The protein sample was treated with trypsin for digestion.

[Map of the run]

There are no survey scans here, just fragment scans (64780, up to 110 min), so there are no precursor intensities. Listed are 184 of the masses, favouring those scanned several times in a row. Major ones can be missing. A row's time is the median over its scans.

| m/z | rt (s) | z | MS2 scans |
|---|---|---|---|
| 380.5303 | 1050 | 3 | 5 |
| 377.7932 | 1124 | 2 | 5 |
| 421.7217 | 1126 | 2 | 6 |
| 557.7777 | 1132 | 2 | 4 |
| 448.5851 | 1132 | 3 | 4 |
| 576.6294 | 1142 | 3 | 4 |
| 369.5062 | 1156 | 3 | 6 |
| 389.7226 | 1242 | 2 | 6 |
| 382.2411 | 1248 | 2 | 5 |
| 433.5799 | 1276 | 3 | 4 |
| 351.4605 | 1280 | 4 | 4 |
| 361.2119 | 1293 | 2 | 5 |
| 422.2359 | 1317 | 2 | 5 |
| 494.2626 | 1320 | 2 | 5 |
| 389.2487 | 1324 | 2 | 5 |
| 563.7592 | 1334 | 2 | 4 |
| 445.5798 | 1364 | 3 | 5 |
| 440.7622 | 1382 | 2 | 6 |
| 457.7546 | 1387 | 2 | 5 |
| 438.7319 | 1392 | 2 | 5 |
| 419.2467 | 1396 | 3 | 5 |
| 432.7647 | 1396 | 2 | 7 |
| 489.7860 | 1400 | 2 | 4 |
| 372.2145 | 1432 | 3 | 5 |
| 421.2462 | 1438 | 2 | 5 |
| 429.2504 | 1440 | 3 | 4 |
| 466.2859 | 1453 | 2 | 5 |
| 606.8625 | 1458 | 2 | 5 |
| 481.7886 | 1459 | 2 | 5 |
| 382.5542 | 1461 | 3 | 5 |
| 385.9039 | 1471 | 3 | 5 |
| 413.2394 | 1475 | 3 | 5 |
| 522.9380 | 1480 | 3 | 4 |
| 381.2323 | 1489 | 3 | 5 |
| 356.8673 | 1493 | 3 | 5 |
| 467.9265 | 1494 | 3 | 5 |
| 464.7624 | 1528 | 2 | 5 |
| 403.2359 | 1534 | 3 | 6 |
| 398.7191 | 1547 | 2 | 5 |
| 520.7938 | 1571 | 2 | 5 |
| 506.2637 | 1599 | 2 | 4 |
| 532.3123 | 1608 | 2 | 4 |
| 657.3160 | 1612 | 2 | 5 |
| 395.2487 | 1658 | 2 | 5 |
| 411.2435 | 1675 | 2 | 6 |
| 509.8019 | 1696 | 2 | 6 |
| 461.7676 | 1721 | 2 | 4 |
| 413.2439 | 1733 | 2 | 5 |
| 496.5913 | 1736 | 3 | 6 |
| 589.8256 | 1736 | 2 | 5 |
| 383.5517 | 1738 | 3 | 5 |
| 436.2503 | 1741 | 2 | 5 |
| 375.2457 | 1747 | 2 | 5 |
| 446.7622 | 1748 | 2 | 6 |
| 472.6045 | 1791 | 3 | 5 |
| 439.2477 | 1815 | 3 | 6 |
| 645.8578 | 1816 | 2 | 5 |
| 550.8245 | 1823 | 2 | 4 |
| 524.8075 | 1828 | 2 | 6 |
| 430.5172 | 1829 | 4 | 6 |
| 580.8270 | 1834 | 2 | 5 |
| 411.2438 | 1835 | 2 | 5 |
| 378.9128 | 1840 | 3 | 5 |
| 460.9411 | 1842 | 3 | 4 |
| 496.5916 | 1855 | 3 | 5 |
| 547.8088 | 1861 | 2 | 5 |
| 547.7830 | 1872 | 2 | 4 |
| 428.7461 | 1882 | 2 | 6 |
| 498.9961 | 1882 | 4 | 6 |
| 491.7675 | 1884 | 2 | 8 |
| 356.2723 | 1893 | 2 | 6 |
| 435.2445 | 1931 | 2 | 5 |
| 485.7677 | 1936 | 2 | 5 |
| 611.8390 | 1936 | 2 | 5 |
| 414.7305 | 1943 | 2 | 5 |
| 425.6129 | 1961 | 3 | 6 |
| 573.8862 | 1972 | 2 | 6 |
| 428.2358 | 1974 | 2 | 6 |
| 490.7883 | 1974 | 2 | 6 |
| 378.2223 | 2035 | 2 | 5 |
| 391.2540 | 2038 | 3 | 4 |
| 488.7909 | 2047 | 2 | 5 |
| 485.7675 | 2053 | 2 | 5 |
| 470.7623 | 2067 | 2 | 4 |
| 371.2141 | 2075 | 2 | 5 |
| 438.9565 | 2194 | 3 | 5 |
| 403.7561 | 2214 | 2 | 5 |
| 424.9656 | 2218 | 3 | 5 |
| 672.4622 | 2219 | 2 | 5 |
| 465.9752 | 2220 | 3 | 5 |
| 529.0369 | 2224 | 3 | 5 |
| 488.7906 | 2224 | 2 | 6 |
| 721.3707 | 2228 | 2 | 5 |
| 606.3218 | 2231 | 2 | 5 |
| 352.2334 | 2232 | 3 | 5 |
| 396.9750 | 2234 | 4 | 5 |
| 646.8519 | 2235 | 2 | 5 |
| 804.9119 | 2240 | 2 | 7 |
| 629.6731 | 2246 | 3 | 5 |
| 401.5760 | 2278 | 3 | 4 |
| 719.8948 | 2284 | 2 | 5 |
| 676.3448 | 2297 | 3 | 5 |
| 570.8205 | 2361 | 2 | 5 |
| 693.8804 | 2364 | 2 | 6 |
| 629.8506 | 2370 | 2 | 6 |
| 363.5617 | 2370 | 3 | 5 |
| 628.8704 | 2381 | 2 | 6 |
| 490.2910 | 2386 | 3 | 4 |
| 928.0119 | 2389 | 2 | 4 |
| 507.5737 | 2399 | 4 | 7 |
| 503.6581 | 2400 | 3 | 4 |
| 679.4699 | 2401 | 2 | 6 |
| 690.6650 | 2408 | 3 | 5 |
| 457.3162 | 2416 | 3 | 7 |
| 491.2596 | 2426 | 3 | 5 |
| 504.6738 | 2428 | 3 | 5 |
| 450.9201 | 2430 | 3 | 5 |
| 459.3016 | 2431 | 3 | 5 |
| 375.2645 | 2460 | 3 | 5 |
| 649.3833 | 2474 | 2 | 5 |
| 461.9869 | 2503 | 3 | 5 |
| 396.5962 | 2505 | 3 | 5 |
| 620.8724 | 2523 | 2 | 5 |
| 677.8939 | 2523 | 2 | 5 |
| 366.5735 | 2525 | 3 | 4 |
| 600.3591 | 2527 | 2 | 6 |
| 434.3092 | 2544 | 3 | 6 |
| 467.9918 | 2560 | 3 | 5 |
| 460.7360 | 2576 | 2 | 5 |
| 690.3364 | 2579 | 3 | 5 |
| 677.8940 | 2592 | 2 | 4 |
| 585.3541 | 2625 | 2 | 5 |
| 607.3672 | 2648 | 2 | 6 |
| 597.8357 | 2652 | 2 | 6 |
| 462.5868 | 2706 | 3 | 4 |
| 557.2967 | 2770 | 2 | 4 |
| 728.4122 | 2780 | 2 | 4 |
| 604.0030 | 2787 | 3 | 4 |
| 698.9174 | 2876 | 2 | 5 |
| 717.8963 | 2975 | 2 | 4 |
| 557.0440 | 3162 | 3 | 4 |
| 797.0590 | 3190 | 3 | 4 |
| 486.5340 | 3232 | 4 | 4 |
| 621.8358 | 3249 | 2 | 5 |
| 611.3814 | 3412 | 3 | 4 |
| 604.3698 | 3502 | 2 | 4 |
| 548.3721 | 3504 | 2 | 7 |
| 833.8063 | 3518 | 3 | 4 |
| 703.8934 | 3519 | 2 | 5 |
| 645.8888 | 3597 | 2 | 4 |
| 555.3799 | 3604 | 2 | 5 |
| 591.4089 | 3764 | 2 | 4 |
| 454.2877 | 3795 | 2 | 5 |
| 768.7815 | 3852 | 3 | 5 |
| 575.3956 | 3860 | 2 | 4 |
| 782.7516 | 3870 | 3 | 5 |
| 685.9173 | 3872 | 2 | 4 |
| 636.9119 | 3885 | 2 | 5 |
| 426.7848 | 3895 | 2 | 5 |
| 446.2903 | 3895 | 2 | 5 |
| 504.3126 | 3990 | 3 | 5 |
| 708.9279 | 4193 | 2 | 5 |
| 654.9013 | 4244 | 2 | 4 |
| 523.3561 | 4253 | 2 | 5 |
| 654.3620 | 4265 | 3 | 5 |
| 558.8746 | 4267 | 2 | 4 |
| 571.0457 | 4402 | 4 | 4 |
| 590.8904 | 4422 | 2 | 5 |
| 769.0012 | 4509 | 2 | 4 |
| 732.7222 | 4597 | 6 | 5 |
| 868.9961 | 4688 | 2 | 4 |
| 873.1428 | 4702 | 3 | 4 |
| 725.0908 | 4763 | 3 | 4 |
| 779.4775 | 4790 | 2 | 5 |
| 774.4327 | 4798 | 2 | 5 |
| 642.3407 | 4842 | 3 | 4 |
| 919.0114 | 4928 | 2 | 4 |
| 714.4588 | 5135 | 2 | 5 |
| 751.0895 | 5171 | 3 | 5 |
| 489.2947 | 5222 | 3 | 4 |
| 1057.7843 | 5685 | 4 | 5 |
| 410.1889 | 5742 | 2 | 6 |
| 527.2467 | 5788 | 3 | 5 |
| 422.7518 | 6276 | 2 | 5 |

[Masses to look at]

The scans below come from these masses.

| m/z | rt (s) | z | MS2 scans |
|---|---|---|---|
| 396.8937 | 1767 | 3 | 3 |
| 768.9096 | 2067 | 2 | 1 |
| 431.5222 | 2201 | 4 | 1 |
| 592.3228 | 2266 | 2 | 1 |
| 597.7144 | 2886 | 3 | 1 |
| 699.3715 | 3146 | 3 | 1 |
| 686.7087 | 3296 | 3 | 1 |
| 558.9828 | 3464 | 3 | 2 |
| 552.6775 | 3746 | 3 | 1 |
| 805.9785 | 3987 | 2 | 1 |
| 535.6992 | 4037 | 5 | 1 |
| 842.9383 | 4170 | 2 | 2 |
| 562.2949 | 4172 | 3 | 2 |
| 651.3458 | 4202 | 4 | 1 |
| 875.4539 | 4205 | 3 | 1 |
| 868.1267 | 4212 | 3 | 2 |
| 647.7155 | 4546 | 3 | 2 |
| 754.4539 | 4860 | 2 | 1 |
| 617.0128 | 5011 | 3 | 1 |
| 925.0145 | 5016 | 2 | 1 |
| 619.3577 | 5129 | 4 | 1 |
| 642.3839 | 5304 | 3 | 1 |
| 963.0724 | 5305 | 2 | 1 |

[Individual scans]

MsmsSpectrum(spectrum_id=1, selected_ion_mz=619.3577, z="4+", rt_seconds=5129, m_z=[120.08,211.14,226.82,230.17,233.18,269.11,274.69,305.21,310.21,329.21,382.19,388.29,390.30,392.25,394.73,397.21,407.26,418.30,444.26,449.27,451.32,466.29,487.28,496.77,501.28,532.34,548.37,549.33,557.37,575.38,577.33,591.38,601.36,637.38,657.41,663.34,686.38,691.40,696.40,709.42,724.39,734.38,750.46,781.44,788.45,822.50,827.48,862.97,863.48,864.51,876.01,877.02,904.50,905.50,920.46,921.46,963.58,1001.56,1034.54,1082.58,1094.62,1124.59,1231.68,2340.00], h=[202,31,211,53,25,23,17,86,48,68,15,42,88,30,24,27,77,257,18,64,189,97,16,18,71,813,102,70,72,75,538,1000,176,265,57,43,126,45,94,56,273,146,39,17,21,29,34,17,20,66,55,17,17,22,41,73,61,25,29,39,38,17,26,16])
Marked peaks: {"451.32": "y1 +K[+304.2071]", "637.38": "y3 +GE", "750.46": "y4 +I", "864.51": "y5 +N", "963.58": "y6 +V", "1094.62": "y7 +M", "1231.68": "y8 +H", "827.48": "y12^2", "876.01": "y13^2 +P", "392.25": "b1 +[+304.2071]-S", "449.27": "b2 +G", "577.33": "b3 +Q", "724.39": "b4 +F", "862.97": "b13^2", "549.33": "a3", "696.40": "a4", "310.21": "PIV internal", "382.19": "IHM internal", "407.26": "PPIV internal", "657.41": "PPIVIH internal", "120.08": "Imm-F", "305.21": "whole tag"}
Peptide call: [+304.2071]-SGQFPPIVIHMVNIGEK[+304.2071] 99%

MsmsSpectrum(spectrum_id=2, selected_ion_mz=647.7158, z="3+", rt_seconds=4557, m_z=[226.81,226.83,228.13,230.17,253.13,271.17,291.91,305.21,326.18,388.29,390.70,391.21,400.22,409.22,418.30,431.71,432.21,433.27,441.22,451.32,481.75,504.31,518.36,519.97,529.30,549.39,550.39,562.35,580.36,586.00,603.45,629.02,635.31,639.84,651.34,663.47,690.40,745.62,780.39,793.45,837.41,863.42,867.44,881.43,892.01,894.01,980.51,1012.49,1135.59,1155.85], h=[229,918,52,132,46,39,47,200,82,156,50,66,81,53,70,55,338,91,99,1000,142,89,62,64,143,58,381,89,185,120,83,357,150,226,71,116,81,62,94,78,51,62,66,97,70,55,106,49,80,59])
Marked peaks: {"451.32": "y1 +K[+304.2071]", "550.39": "y2 +V", "663.47": "y3 +L", "433.27": "b1 +[+304.2071]-Q", "504.31": "b2 +A", "651.34": "b3 +M[+15.9949]", "780.39": "b4 +E", "881.43": "b5 +T", "980.51": "b6 +V", "863.42": "b5-H2O", "305.21": "whole tag"}
Peptide call: [+304.2071]-QAM[+15.9949]ETVINALVK[+304.2071] 99%

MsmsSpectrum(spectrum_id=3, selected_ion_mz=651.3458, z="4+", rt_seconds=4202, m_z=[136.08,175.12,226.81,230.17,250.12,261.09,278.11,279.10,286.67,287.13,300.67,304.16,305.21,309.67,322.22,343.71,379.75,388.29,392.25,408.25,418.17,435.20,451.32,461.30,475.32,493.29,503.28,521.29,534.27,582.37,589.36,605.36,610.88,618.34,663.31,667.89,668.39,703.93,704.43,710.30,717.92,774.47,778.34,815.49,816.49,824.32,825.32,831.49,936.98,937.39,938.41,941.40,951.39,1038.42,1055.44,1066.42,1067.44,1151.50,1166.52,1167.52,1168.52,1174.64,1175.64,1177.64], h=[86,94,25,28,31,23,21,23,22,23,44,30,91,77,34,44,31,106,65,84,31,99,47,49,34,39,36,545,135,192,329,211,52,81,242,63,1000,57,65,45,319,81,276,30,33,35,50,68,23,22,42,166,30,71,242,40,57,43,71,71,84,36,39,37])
Marked peaks: {"175.12": "y1 +R", "304.16": "y2 +E", "435.20": "y3 +M", "534.27": "y4 +V", "663.31": "y5 +E", "778.34": "y6 +D", "941.40": "y7 +Y", "1055.44": "y8 +N", "1168.52": "y9 +L", "392.25": "b1 +[+304.2071]-S", "521.29": "b2 +E", "618.34": "b3 +P", "582.37": "b5^2 +IK[+304.2071]", "610.88": "b6^2 +G", "668.39": "b7^2 +D", "717.92": "b8^2 +V", "774.47": "b9^2 +L", "831.49": "b10^2 +N", "287.13": "y2-NH3", "418.17": "y3-NH3", "1038.42": "y8-NH3", "1151.50": "y9-NH3", "503.28": "b2-H2O", "493.29": "a2", "250.12": "NY-CO internal", "261.09": "ME internal", "278.11": "NY internal", "279.10": "YD internal", "605.36": "K[+304.2071]GD internal", "704.43": "K[+304.2071]GDV internal", "815.49": "PIK[+304.2071]GD internal", "136.08": "Imm-Y", "305.21": "whole tag"}
Peptide call: [+304.2071]-SEPIK[+304.2071]GDVLNYDEVMER 99%

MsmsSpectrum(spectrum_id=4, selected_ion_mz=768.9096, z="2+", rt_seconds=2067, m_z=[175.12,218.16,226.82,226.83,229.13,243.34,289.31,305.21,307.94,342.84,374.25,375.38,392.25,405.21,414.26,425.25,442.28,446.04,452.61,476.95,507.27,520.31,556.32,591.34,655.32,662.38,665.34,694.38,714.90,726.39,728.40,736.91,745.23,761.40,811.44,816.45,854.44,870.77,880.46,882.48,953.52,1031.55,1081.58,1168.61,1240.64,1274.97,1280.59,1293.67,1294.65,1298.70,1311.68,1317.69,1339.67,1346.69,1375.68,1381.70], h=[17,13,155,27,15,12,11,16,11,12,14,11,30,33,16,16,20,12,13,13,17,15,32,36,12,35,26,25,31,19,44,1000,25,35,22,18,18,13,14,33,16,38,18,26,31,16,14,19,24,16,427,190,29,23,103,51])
Marked peaks: {"175.12": "y1 +R", "442.28": "y4 +PVA", "556.32": "y5 +N", "728.40": "y7 +AT", "392.25": "b1 +[+304.2071]-S", "520.31": "b2 +Q", "591.34": "b3 +A", "662.38": "b4 +A", "880.46": "b6 +M[+15.9949]A", "229.13": "y2-NH3", "425.25": "y4-NH3", "811.44": "y8-CH4SO", "882.48": "y9-CH4SO", "953.52": "y10-CH4SO", "1081.58": "y11-CH4SO", "816.45": "b6-CH4SO", "1031.55": "b8-CH4SO", "1298.70": "b11-CH4SO", "736.91": "prec-CH4SO^2", "305.21": "whole tag"}
Peptide call: [+304.2071]-SQAAM[+15.9949]ATNPVAR 90%

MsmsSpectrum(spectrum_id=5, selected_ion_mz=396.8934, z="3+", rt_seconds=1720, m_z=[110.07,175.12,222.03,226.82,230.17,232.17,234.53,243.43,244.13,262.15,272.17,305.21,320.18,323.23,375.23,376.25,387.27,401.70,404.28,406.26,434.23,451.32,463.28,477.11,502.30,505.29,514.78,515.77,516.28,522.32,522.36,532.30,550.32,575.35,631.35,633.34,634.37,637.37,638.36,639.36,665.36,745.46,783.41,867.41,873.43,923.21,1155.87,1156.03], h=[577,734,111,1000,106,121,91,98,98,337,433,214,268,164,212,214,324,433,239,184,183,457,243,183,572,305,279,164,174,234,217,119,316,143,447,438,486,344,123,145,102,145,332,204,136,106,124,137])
Marked peaks: {"175.12": "y1 +R", "387.27": "y3 +IV", "502.30": "y4 +D", "639.36": "y5 +H", "320.18": "y5^2", "783.41": "y7 +GS", "406.26": "b1 +[+304.2071]-T", "463.28": "b2 +G", "550.32": "b3 +S", "401.70": "b5^2 +HD", "532.30": "b3-H2O", "522.32": "a3", "110.07": "Imm-H", "305.21": "whole tag"}
Peptide call: [+304.2071]-TGSHDIVR 90%

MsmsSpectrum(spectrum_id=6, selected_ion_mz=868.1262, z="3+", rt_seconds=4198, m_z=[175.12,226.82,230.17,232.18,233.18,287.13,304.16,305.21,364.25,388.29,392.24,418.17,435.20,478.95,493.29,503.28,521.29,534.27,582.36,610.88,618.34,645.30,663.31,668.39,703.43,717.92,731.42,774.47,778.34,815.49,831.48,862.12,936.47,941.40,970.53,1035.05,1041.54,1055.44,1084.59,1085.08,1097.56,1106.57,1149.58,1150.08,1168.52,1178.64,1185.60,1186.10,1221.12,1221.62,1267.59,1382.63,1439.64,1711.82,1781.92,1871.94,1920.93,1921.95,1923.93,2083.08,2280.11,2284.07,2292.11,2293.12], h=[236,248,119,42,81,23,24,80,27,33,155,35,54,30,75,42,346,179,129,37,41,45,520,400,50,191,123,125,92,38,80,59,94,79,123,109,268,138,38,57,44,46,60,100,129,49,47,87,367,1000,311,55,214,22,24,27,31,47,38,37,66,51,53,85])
The same neutral mass as scan 3, at another charge and at about the same time. The peaks in common include that scan's y2, y3, y4, y5, y6, y7, y8 and y9.
Marked peaks: {"175.12": "y1 +R", "304.16": "y2 +E", "435.20": "y3 +M", "534.27": "y4 +V", "663.31": "y5 +E", "778.34": "y6 +D", "941.40": "y7 +Y", "1055.44": "y8 +N", "1168.52": "y9 +L", "1267.59": "y10 +V", "1382.63": "y11 +D", "1439.64": "y12 +G", "1871.94": "y13 +K[+304.2071]", "936.47": "y13^2", "1041.54": "y15^2 +PI", "392.24": "b1 +[+304.2071]-S", "521.29": "b2 +E", "618.34": "b3 +P", "731.42": "b4 +I", "582.36": "b5^2 +K[+304.2071]", "610.88": "b6^2 +G", "668.39": "b7^2 +D", "717.92": "b8^2 +V", "774.47": "b9^2 +L", "831.48": "b10^2 +N", "970.53": "b12^2 +YD", "1035.05": "b13^2 +E", "1084.59": "b14^2 +V", "287.13": "y2-NH3", "418.17": "y3-NH3", "645.30": "y5-H2O", "1097.56": "y16-NH3^2", "503.28": "b2-H2O", "364.25": "a1", "493.29": "a2", "703.43": "a4", "862.12": "prec-H2O^3", "815.49": "PIK[+304.2071]GD internal", "305.21": "whole tag", "1085.08": "b14^2 isotope"}
Peptide call: [+304.2071]-SEPIK[+304.2071]GDVLNYDEVMER 99%

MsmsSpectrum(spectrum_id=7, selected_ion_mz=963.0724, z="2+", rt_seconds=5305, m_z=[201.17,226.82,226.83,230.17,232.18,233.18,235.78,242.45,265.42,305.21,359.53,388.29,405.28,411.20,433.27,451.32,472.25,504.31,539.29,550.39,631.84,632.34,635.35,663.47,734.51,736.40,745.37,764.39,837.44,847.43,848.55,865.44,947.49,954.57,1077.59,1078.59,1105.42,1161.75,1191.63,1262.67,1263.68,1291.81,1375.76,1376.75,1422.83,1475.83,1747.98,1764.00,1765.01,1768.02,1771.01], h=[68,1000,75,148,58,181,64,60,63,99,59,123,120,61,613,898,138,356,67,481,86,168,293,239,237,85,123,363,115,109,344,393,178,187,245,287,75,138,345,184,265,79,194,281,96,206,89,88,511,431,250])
Relative to scan 2, this peptide measures about 16.00 Da lighter. The peaks in common include scan 2's b1, b2, y1, y2 and y3. Shifted by that mass: scan 2's b3 to 635.35, b4 to 764.39, b5 to 865.44.
Marked peaks: {"451.32": "y1 +K[+304.2071]", "550.39": "y2 +V", "663.47": "y3 +L", "734.51": "y4 +A", "848.55": "y5 +N", "1161.75": "y8 +TVI", "433.27": "b1 +[+304.2071]-Q", "504.31": "b2 +A", "635.35": "b3 +M", "764.39": "b4 +E", "865.44": "b5 +T", "1077.59": "b7 +VI", "1191.63": "b8 +N", "1262.67": "b9 +A", "1375.76": "b10 +L", "847.43": "b5-H2O", "405.28": "a1", "736.40": "a4", "954.57": "prec-NH3^2", "305.21": "whole tag", "1078.59": "b7 isotope", "1263.68": "b9 isotope", "1376.75": "b10 isotope"}
Peptide call: [+304.2071]-QAMETVINALVK[+304.2071] 99%

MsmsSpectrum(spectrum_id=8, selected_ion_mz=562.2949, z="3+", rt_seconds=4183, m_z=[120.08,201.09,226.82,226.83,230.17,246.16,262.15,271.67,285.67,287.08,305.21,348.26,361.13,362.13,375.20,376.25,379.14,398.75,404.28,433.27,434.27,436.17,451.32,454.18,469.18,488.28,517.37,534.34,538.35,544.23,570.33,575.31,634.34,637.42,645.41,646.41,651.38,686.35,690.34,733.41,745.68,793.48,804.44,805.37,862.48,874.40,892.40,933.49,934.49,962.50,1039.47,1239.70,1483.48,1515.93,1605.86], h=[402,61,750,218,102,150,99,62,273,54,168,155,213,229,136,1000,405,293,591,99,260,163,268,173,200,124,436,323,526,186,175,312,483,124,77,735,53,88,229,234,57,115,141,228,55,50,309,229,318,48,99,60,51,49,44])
Marked peaks: {"246.16": "y2 +AR", "375.20": "y3 +E", "488.28": "y4 +I", "575.31": "y5 +S", "690.34": "y6 +D", "805.37": "y7 +D", "892.40": "y8 +S", "1039.47": "y9 +F", "404.28": "b1 +[+304.2071]-V", "517.37": "b2 +I", "646.41": "b3 +E", "793.48": "b4 +F", "874.40": "y8-H2O", "120.08": "Imm-F", "305.21": "whole tag"}
Peptide call: [+304.2071]-VIEFSDDSIEAR 99%
Likely also present: [+304.2071]-EAEVAELVSK[+304.2071] [z=3] - y1 451.32, y2 538.35, b3 634.34, y3 637.42, b4 733.41, b5 804.44, b6 933.49

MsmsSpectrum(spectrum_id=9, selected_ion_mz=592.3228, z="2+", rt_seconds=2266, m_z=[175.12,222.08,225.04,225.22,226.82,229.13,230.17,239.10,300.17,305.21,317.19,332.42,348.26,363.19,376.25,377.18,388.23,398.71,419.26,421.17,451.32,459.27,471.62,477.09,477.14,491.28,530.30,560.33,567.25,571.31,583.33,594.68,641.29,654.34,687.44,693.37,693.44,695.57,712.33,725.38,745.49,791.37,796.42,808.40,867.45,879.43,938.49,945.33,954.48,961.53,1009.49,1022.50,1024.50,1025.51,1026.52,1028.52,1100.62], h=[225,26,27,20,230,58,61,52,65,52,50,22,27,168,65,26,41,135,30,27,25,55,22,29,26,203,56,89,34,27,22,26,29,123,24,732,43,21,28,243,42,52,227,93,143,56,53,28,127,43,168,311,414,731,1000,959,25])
Marked peaks: {"175.12": "y1 +R", "317.19": "y3 +AA", "388.23": "y4 +A", "459.27": "y5 +A", "530.30": "y6 +A", "693.37": "y7 +Y", "808.40": "y8 +D", "376.25": "b1 +[+304.2071]-A", "491.28": "b2 +D", "654.34": "b3 +Y", "725.38": "b4 +A", "796.42": "b5 +A", "867.45": "b6 +A", "938.49": "b7 +A", "229.13": "y2-NH3", "300.17": "y3-NH3", "791.37": "y8-NH3", "348.26": "a1", "377.18": "YAAA internal", "421.17": "DYAA internal", "305.21": "whole tag"}
Peptide call: [+304.2071]-ADYAAAAAR 99%

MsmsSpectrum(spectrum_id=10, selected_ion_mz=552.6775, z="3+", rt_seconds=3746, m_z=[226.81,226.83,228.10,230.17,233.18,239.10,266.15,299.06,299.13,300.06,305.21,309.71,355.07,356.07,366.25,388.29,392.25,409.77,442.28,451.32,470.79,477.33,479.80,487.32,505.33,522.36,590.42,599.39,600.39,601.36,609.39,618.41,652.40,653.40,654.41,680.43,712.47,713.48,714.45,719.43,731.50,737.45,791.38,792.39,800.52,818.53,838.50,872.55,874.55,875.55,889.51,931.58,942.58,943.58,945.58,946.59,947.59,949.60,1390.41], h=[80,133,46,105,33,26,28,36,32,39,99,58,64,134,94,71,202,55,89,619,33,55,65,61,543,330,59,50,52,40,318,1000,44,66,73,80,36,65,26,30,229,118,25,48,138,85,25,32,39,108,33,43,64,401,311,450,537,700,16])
Marked peaks: {"451.32": "y1 +K[+304.2071]", "522.36": "y2 +A", "609.39": "y3 +S", "680.43": "y4 +A", "737.45": "y5 +G", "838.50": "y6 +T", "392.25": "b1 +[+304.2071]-S", "505.33": "b2 +I", "618.41": "b3 +I", "731.50": "b4 +I", "818.53": "b5 +S", "719.43": "y5-H2O", "487.32": "b2-H2O", "800.52": "b5-H2O", "477.33": "a2", "590.42": "a3", "305.21": "whole tag"}
Peptide call: [+304.2071]-SIIISTGASAK[+304.2071] 99%

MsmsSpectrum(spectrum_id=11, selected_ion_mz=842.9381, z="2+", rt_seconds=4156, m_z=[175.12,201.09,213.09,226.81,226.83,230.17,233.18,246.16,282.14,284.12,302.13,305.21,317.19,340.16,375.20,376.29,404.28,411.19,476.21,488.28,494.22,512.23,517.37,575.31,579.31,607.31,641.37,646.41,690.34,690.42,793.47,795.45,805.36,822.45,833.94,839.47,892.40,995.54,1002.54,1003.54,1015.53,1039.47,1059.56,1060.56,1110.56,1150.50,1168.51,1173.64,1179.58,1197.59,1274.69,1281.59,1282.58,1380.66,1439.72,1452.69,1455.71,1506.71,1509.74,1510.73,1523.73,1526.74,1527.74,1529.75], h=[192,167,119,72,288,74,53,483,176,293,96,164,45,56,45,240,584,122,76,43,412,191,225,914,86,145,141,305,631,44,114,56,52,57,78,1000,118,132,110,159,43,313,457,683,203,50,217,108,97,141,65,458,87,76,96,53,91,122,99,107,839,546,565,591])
Same neutral mass as scan 8, in a different charge state and at about the same time. Shared peaks include scan 8's y2, y3, y4, y5, y6, y7, y8 and y9.
Marked peaks: {"175.12": "y1 +R", "246.16": "y2 +A", "375.20": "y3 +E", "488.28": "y4 +I", "575.31": "y5 +S", "690.34": "y6 +D", "805.36": "y7 +D", "892.40": "y8 +S", "1039.47": "y9 +F", "1168.51": "y10 +E", "1281.59": "y11 +I", "404.28": "b1 +[+304.2071]-V", "517.37": "b2 +I", "646.41": "b3 +E", "793.47": "b4 +F", "995.54": "b6 +SD", "1110.56": "b7 +D", "1197.59": "b8 +S", "1439.72": "b10 +IE", "1150.50": "y10-H2O", "1179.58": "b8-H2O", "376.29": "a1", "833.94": "prec-H2O^2", "305.21": "whole tag"}
Peptide call: [+304.2071]-VIEFSDDSIEAR 99%

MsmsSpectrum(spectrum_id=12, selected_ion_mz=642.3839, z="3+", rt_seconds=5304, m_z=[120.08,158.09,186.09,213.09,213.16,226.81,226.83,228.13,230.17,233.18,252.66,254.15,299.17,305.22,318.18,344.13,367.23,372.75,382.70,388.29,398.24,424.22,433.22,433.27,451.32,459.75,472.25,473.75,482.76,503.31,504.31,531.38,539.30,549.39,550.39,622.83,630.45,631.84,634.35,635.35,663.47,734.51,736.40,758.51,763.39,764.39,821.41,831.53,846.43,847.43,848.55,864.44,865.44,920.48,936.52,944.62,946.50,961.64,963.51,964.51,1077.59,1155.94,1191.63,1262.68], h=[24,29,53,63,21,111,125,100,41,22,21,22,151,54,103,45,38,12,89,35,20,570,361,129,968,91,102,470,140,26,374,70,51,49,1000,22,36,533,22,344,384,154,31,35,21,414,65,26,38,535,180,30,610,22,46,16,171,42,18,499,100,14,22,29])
The same neutral mass as scan 7, at another charge and at about the same time. Shared peaks include that scan's b7, b8, b9, y1, y2, y3, y4 and y5.
Marked peaks: {"451.32": "y1 +K[+304.2071]", "550.39": "y2 +V", "663.47": "y3 +L", "734.51": "y4 +A", "848.55": "y5 +N", "961.64": "y6 +I", "433.27": "b1 +[+304.2071]-Q", "504.31": "b2 +A", "635.35": "b3 +M", "764.39": "b4 +E", "865.44": "b5 +T", "964.51": "b6 +V", "1077.59": "b7 +I", "1191.63": "b8 +N", "1262.68": "b9 +A", "831.53": "y5-NH3", "944.62": "y6-NH3", "847.43": "b5-H2O", "946.50": "b6-H2O", "736.40": "a4", "936.52": "a6", "158.09": "NA-CO internal", "186.09": "NA internal", "213.16": "VI internal", "228.13": "IN internal", "299.17": "INA internal", "398.24": "VINA internal", "305.22": "whole tag"}
Peptide call: [+304.2071]-QAMETVINALVK[+304.2071] 99%

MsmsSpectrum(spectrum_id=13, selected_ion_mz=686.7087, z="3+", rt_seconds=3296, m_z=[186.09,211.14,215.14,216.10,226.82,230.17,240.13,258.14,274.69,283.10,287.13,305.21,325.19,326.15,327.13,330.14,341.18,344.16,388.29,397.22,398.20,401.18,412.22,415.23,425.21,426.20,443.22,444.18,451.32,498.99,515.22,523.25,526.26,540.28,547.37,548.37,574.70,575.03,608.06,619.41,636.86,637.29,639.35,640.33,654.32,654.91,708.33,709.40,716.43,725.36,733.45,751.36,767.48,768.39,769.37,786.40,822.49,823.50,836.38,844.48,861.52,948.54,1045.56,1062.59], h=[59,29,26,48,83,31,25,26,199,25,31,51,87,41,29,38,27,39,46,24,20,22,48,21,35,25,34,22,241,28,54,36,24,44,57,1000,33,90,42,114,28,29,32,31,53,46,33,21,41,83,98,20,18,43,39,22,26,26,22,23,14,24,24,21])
Marked peaks: {"451.32": "y1 +K[+304.2071]", "548.37": "y2 +P", "274.69": "y2^2", "619.41": "y3 +A", "733.45": "y4 +N", "948.54": "y6 +SQ", "1062.59": "y7 +N", "636.86": "y9^2 +PI", "186.09": "b2 +AN", "287.13": "b3 +T", "344.16": "b4 +G", "443.22": "b5 +V", "786.40": "b8 +TLE", "716.43": "y4-NH3", "844.48": "y5-NH3", "1045.56": "y7-NH3", "326.15": "b4-H2O", "327.13": "b4-NH3", "425.21": "b5-H2O", "426.20": "b5-NH3", "526.26": "b6-H2O", "639.35": "b7-H2O", "640.33": "b7-NH3", "768.39": "b8-H2O", "769.37": "b8-NH3", "415.23": "a5", "211.14": "PI internal", "215.14": "TL internal", "216.10": "NT internal", "240.13": "TGV-H2O internal", "258.14": "TGV internal", "325.19": "PIN internal", "330.14": "NSQ internal", "401.18": "SQNA internal", "412.22": "PINS internal", "444.18": "NSQN internal", "540.28": "PINSQ internal", "654.32": "PINSQN internal", "305.21": "whole tag"}
Peptide call: ANTGVTLEPINSQNAPK[+304.2071] 99%

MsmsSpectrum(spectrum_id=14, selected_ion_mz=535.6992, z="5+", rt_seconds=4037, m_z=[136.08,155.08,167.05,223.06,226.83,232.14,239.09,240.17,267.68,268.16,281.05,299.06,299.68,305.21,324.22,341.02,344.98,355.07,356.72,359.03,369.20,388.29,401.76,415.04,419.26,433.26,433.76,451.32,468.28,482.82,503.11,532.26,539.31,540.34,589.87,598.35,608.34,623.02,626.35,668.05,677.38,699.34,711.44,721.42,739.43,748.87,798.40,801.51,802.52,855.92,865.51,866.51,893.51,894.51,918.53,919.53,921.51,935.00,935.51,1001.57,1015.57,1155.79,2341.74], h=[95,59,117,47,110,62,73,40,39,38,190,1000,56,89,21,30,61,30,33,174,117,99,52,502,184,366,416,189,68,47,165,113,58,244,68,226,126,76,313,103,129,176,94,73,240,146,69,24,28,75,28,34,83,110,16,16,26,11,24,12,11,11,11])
Marked peaks: {"232.14": "y2 +GR", "369.20": "y3 +H", "532.26": "y4 +Y", "699.34": "y11^2", "748.87": "y12^2 +V", "798.40": "y13^2 +V", "855.92": "y14^2 +D", "419.26": "b1 +[+304.2071]-N", "482.82": "b3^2 +IK[+304.2071]", "540.34": "b4^2 +D", "589.87": "b5^2 +V", "623.02": "b11^3", "1015.57": "b12^2 +Y", "677.38": "b12^3", "136.08": "Imm-Y", "305.21": "whole tag"}
Peptide call: [+304.2071]-NIK[+304.2071]DVVFDRNGYLYHGR 99%
Likely also present: [+304.2071]-YASLPGIM[+15.9949]K[+304.2071] [z=3] - y1 451.32, b2 539.31, y2 598.35, b3 626.35, y3 711.44, b4 739.43, y5 865.51, b6 893.51

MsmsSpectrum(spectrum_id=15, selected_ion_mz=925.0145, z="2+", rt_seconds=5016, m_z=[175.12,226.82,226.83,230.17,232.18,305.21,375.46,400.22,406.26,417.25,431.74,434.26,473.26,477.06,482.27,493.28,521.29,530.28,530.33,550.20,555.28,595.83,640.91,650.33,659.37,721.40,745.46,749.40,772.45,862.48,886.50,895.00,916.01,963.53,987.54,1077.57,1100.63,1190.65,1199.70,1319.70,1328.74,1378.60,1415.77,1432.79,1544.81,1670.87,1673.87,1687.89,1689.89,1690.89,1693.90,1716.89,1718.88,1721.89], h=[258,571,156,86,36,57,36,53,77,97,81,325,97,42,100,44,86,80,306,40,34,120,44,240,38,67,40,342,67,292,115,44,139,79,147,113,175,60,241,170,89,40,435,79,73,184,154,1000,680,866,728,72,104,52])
Marked peaks: {"175.12": "y1 +R", "417.25": "y3 +LE", "530.33": "y4 +I", "659.37": "y5 +E", "772.45": "y6 +L", "886.50": "y7 +N", "987.54": "y8 +T", "1100.63": "y9 +L", "1199.70": "y10 +V", "1328.74": "y11 +E", "1415.77": "y12 +S", "434.26": "b1 +[+304.2071]-E", "521.29": "b2 +S", "650.33": "b3 +E", "749.40": "b4 +V", "862.48": "b5 +L", "963.53": "b6 +T", "1077.57": "b7 +N", "1190.65": "b8 +L", "1319.70": "b9 +E", "1432.79": "b10 +I", "400.22": "y3-NH3", "406.26": "a1", "721.40": "a4", "916.01": "prec-H2O^2", "305.21": "whole tag"}
Peptide call: [+304.2071]-ESEVLTNLEILER 99%

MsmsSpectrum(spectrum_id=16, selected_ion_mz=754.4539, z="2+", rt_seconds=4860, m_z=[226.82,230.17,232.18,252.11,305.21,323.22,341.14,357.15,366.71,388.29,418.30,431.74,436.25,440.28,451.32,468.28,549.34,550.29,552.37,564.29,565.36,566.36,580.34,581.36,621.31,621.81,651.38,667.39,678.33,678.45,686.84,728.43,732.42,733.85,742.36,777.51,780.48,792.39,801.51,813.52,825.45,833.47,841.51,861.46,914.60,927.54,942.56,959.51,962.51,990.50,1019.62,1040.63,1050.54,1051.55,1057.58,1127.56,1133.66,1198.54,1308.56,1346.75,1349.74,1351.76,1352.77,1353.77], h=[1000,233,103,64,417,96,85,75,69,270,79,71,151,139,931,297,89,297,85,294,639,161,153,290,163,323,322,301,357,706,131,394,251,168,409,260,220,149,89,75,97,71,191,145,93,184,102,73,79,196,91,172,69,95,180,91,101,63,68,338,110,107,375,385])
Marked peaks: {"451.32": "y1 +K[+304.2071]", "667.39": "y3 +TD", "780.48": "y4 +L", "927.54": "y5 +F", "1040.63": "y6 +L", "468.28": "b1 +[+304.2071]-Y", "581.36": "b2 +L", "728.43": "b3 +F", "841.51": "b4 +L", "942.56": "b5 +T", "1057.58": "b6 +D", "440.28": "a1", "813.52": "a4", "305.21": "whole tag"}
Peptide call: [+304.2071]-YLFLTDK[+304.2071] 99%

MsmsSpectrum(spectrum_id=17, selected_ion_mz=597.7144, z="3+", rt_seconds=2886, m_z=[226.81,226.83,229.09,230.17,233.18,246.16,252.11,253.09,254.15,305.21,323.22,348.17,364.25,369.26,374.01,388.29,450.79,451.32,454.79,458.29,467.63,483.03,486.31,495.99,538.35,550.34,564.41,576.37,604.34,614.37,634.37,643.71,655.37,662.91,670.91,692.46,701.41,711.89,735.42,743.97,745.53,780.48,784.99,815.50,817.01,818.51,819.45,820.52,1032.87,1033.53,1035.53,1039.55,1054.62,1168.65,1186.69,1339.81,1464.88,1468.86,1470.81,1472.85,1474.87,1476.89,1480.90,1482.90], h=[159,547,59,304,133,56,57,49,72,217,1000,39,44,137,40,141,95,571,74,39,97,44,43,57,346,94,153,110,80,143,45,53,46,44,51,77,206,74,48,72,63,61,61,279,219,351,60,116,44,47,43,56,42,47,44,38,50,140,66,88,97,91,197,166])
Marked peaks: {"451.32": "y1 +K[+304.2071]", "564.41": "y2 +I", "692.46": "y3 +Q", "820.52": "y4 +Q", "1054.62": "y6 +YA", "369.26": "b1^2 +[+304.2071]-K[+304.2071]", "450.79": "b2^2 +Y", "486.31": "b3^2 +A", "550.34": "b4^2 +Q", "614.37": "b5^2 +Q", "305.21": "whole tag"}
Peptide call: [+304.2071]-K[+304.2071]YAQQIK[+304.2071] 99%

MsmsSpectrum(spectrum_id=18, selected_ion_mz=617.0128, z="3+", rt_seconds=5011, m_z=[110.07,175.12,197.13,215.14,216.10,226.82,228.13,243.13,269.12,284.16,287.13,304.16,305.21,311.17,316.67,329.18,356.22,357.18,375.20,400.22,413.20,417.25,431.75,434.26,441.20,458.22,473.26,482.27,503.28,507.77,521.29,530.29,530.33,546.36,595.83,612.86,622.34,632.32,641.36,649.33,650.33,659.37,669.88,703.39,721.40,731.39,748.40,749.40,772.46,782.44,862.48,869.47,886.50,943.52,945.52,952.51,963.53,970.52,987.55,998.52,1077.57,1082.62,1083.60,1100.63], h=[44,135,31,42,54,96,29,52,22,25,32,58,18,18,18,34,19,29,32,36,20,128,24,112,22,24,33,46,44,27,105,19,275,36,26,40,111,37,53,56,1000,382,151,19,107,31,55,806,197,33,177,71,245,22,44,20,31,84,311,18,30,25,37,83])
Same neutral mass as scan 15, in a different charge state and at about the same time. Shared peaks include that scan's y1, y3, y4, y5, y6, y7, y8 and y9.
Marked peaks: {"175.12": "y1 +R", "304.16": "y2 +E", "417.25": "y3 +L", "530.33": "y4 +I", "659.37": "y5 +E", "772.46": "y6 +L", "886.50": "y7 +N", "987.55": "y8 +T", "1100.63": "y9 +L", "434.26": "b1 +[+304.2071]-E", "521.29": "b2 +S", "650.33": "b3 +E", "749.40": "b4 +V", "862.48": "b5 +L", "963.53": "b6 +T", "1077.57": "b7 +N", "287.13": "y2-NH3", "400.22": "y3-NH3", "641.36": "y5-H2O", "869.47": "y7-NH3", "970.52": "y8-NH3", "1082.62": "y9-H2O", "1083.60": "y9-NH3", "503.28": "b2-H2O", "632.32": "b3-H2O", "731.39": "b4-H2O", "945.52": "b6-H2O", "622.34": "a3", "721.40": "a4", "197.13": "LT-H2O internal", "215.14": "LT internal", "216.10": "TN internal", "228.13": "NL internal", "243.13": "LE internal", "311.17": "LTN-H2O internal", "329.18": "LTN internal", "356.22": "LEI internal", "357.18": "NLE internal", "458.22": "TNLE internal", "305.21": "whole tag"}
Peptide call: [+304.2071]-ESEVLTNLEILER 99%

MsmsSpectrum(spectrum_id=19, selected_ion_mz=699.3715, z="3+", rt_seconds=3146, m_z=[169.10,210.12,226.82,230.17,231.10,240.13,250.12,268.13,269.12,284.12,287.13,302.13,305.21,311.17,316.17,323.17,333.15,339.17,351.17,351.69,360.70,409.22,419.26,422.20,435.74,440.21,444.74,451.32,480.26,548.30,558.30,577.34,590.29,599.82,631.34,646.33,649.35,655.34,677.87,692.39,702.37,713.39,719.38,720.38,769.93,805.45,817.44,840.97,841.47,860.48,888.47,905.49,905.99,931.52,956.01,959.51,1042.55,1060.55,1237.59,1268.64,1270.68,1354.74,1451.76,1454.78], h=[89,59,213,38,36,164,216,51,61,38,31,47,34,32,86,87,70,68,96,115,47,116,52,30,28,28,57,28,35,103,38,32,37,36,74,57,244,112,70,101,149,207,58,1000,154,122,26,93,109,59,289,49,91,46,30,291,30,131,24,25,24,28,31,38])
Marked peaks: {"1354.74": "y8", "677.87": "y8^2", "713.39": "y9^2 +A", "769.93": "y10^2 +L", "805.45": "y11^2 +A", "840.97": "y12^2 +A", "905.49": "y13^2 +E", "956.01": "y14^2 +T", "287.13": "b3 +NAT", "269.12": "b3-H2O", "305.21": "whole tag", "841.47": "y12^2 isotope", "905.99": "y13^2 isotope"}
Peptide call: NATEAALAEVNNQYK[+304.2071]R 90%

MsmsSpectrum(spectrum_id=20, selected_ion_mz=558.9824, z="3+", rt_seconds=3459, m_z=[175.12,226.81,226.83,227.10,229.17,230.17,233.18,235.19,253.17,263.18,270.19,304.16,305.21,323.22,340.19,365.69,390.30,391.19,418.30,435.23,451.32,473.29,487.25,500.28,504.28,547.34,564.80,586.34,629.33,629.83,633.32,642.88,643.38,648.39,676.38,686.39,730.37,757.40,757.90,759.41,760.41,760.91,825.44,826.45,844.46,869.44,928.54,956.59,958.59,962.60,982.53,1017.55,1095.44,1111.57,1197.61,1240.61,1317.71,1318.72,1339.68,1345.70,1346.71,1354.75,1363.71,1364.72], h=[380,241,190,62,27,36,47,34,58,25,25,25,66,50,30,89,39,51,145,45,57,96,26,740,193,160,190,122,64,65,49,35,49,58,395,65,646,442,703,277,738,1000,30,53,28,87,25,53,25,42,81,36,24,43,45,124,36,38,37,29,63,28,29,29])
Marked peaks: {"175.12": "y1 +R", "304.16": "y2 +E", "391.19": "y3 +S", "504.28": "y4 +L", "633.32": "y5 +E", "730.37": "y6 +P", "365.69": "y6^2", "500.28": "y8^2 +IR", "564.80": "y9^2 +E", "629.33": "y10^2 +E", "418.30": "b1 +[+304.2071]-I", "547.34": "b2 +E", "676.38": "b3 +E", "473.29": "b5^2 +IR", "586.34": "b7^2 +PE", "642.88": "b8^2 +L", "686.39": "b9^2 +S", "487.25": "y4-NH3", "869.44": "y7-NH3", "435.23": "y7-NH3^2", "982.53": "y8-NH3", "1111.57": "y9-NH3", "1240.61": "y10-NH3", "928.54": "b5-NH3", "1354.75": "b9-NH3", "390.30": "a1", "648.39": "a3", "227.10": "PE internal", "270.19": "IR internal", "340.19": "PEL internal", "305.21": "whole tag", "629.83": "y10^2 isotope", "643.38": "b8^2 isotope"}
Peptide call: [+304.2071]-IEEIRPELSER 99%

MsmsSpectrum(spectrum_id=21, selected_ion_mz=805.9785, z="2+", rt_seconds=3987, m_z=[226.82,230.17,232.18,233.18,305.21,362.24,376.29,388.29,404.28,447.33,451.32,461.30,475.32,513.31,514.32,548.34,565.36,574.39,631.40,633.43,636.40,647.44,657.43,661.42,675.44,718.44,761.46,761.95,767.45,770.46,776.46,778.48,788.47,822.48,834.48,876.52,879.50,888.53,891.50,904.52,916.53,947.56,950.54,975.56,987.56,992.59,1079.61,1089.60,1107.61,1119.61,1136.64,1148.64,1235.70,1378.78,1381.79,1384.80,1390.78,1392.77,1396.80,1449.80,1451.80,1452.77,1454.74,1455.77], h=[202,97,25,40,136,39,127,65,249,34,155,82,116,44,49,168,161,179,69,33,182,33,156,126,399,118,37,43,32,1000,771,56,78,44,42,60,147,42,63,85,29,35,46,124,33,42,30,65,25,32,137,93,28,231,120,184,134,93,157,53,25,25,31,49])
Marked peaks: {"636.40": "y3 +NK[+304.2071]A", "950.54": "y6 +GWA", "404.28": "b1 +[+304.2071]-V", "461.30": "b2 +G", "548.34": "b3 +S", "661.42": "b4 +L", "718.44": "b5 +G", "904.52": "b6 +W", "975.56": "b7 +A", "1089.60": "b8 +N", "761.46": "b9^2 +K[+304.2071]", "376.29": "a1", "633.43": "a4", "876.52": "a6", "947.56": "a7", "305.21": "whole tag"}
Peptide call: [+304.2071]-VGSLGWANK[+304.2071]A 99%

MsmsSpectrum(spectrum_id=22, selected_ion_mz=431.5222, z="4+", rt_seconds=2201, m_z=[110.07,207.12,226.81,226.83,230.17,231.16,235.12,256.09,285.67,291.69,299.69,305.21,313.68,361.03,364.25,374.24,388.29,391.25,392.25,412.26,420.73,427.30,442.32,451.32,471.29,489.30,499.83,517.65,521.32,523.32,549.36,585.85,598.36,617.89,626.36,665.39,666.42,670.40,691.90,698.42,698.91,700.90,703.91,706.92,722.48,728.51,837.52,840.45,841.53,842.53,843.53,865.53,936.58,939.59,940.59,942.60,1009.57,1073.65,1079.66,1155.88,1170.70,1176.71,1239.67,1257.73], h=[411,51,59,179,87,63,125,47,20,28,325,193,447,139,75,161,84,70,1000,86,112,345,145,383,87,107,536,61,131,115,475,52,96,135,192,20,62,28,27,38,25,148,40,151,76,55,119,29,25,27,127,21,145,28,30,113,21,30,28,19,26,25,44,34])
Marked peaks: {"451.32": "y1 +K[+304.2071]", "442.32": "y2^2 +K[+304.2071]", "499.83": "y3^2 +D", "549.36": "y4^2 +V", "617.89": "y5^2 +H", "412.26": "y5^3", "666.42": "y6^2 +P", "392.25": "b1 +[+304.2071]-S", "489.30": "b2 +P", "626.36": "b3 +H", "313.68": "b3^2", "840.45": "b5 +VD", "420.73": "b5^2", "471.29": "b2-H2O", "364.25": "a1", "598.36": "a3", "207.12": "PH-CO internal", "235.12": "PH internal", "110.07": "Imm-H", "305.21": "whole tag"}
Peptide call: [+304.2071]-SPHVDK[+304.2071]K[+304.2071] 99%

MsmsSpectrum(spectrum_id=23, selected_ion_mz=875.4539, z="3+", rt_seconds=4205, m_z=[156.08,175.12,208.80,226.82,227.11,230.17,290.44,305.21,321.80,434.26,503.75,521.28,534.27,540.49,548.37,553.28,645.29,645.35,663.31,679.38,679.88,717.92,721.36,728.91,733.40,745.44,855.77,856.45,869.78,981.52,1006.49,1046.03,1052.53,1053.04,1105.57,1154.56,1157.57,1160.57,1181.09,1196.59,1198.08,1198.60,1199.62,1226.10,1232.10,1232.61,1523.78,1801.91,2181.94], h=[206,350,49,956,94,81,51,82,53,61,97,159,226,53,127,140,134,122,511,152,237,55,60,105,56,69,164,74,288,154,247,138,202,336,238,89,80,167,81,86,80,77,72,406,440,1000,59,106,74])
Marked peaks: {"175.12": "y1 +R", "534.27": "y4 +VME", "663.31": "y5 +E", "1052.53": "y15^2", "521.28": "b2 +[+304.2071]-SE", "679.38": "b7^2", "728.91": "b8^2 +V", "981.52": "b12^2", "1046.03": "b13^2 +E", "645.29": "y5-H2O", "869.78": "prec-NH3^3", "305.21": "whole tag", "679.88": "b7^2 isotope", "1053.04": "y15^2 isotope"}
Peptide call: [+304.2071]-SEPIK[+304.2071]GDVLNYDEVMER plus a sodium ion in place of a proton (+21.982 Da), site not determined 40%; else anything else 60%

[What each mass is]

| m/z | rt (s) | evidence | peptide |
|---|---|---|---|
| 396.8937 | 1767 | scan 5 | [+304.2071]-TGSHDIVR |
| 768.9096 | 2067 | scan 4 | [+304.2071]-SQAAM[+15.9949]ATNPVAR |
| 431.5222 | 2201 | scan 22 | [+304.2071]-SPHVDK[+304.2071]K[+304.2071] |
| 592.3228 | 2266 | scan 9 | [+304.2071]-ADYAAAAAR |
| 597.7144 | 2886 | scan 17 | [+304.2071]-K[+304.2071]YAQQIK[+304.2071] |
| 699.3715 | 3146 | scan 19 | NATEAALAEVNNQYK[+304.2071]R |
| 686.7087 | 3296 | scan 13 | ANTGVTLEPINSQNAPK[+304.2071] |
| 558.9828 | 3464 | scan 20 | [+304.2071]-IEEIRPELSER |
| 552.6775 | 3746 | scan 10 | [+304.2071]-SIIISTGASAK[+304.2071] |
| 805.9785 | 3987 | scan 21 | [+304.2071]-VGSLGWANK[+304.2071]A |
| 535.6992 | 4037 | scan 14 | [+304.2071]-NIK[+304.2071]DVVFDRNGYLYHGR |
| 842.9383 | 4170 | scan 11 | [+304.2071]-VIEFSDDSIEAR |
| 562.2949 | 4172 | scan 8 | [+304.2071]-VIEFSDDSIEAR |
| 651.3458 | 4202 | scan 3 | [+304.2071]-SEPIK[+304.2071]GDVLNYDEVMER |
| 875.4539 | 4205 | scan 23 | [+304.2071]-SEPIK[+304.2071]GDVLNYDEVMER + a sodium ion in place of a proton (+21.982 Da) (site open) (only a guess) |
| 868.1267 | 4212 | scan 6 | [+304.2071]-SEPIK[+304.2071]GDVLNYDEVMER |
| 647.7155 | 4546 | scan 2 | [+304.2071]-QAM[+15.9949]ETVINALVK[+304.2071] |
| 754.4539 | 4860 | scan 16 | [+304.2071]-YLFLTDK[+304.2071] |
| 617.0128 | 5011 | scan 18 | [+304.2071]-ESEVLTNLEILER |
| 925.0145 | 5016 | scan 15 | [+304.2071]-ESEVLTNLEILER |
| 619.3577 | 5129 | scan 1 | [+304.2071]-SGQFPPIVIHMVNIGEK[+304.2071] |
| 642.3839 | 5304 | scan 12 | [+304.2071]-QAMETVINALVK[+304.2071] |
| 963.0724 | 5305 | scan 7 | [+304.2071]-QAMETVINALVK[+304.2071] |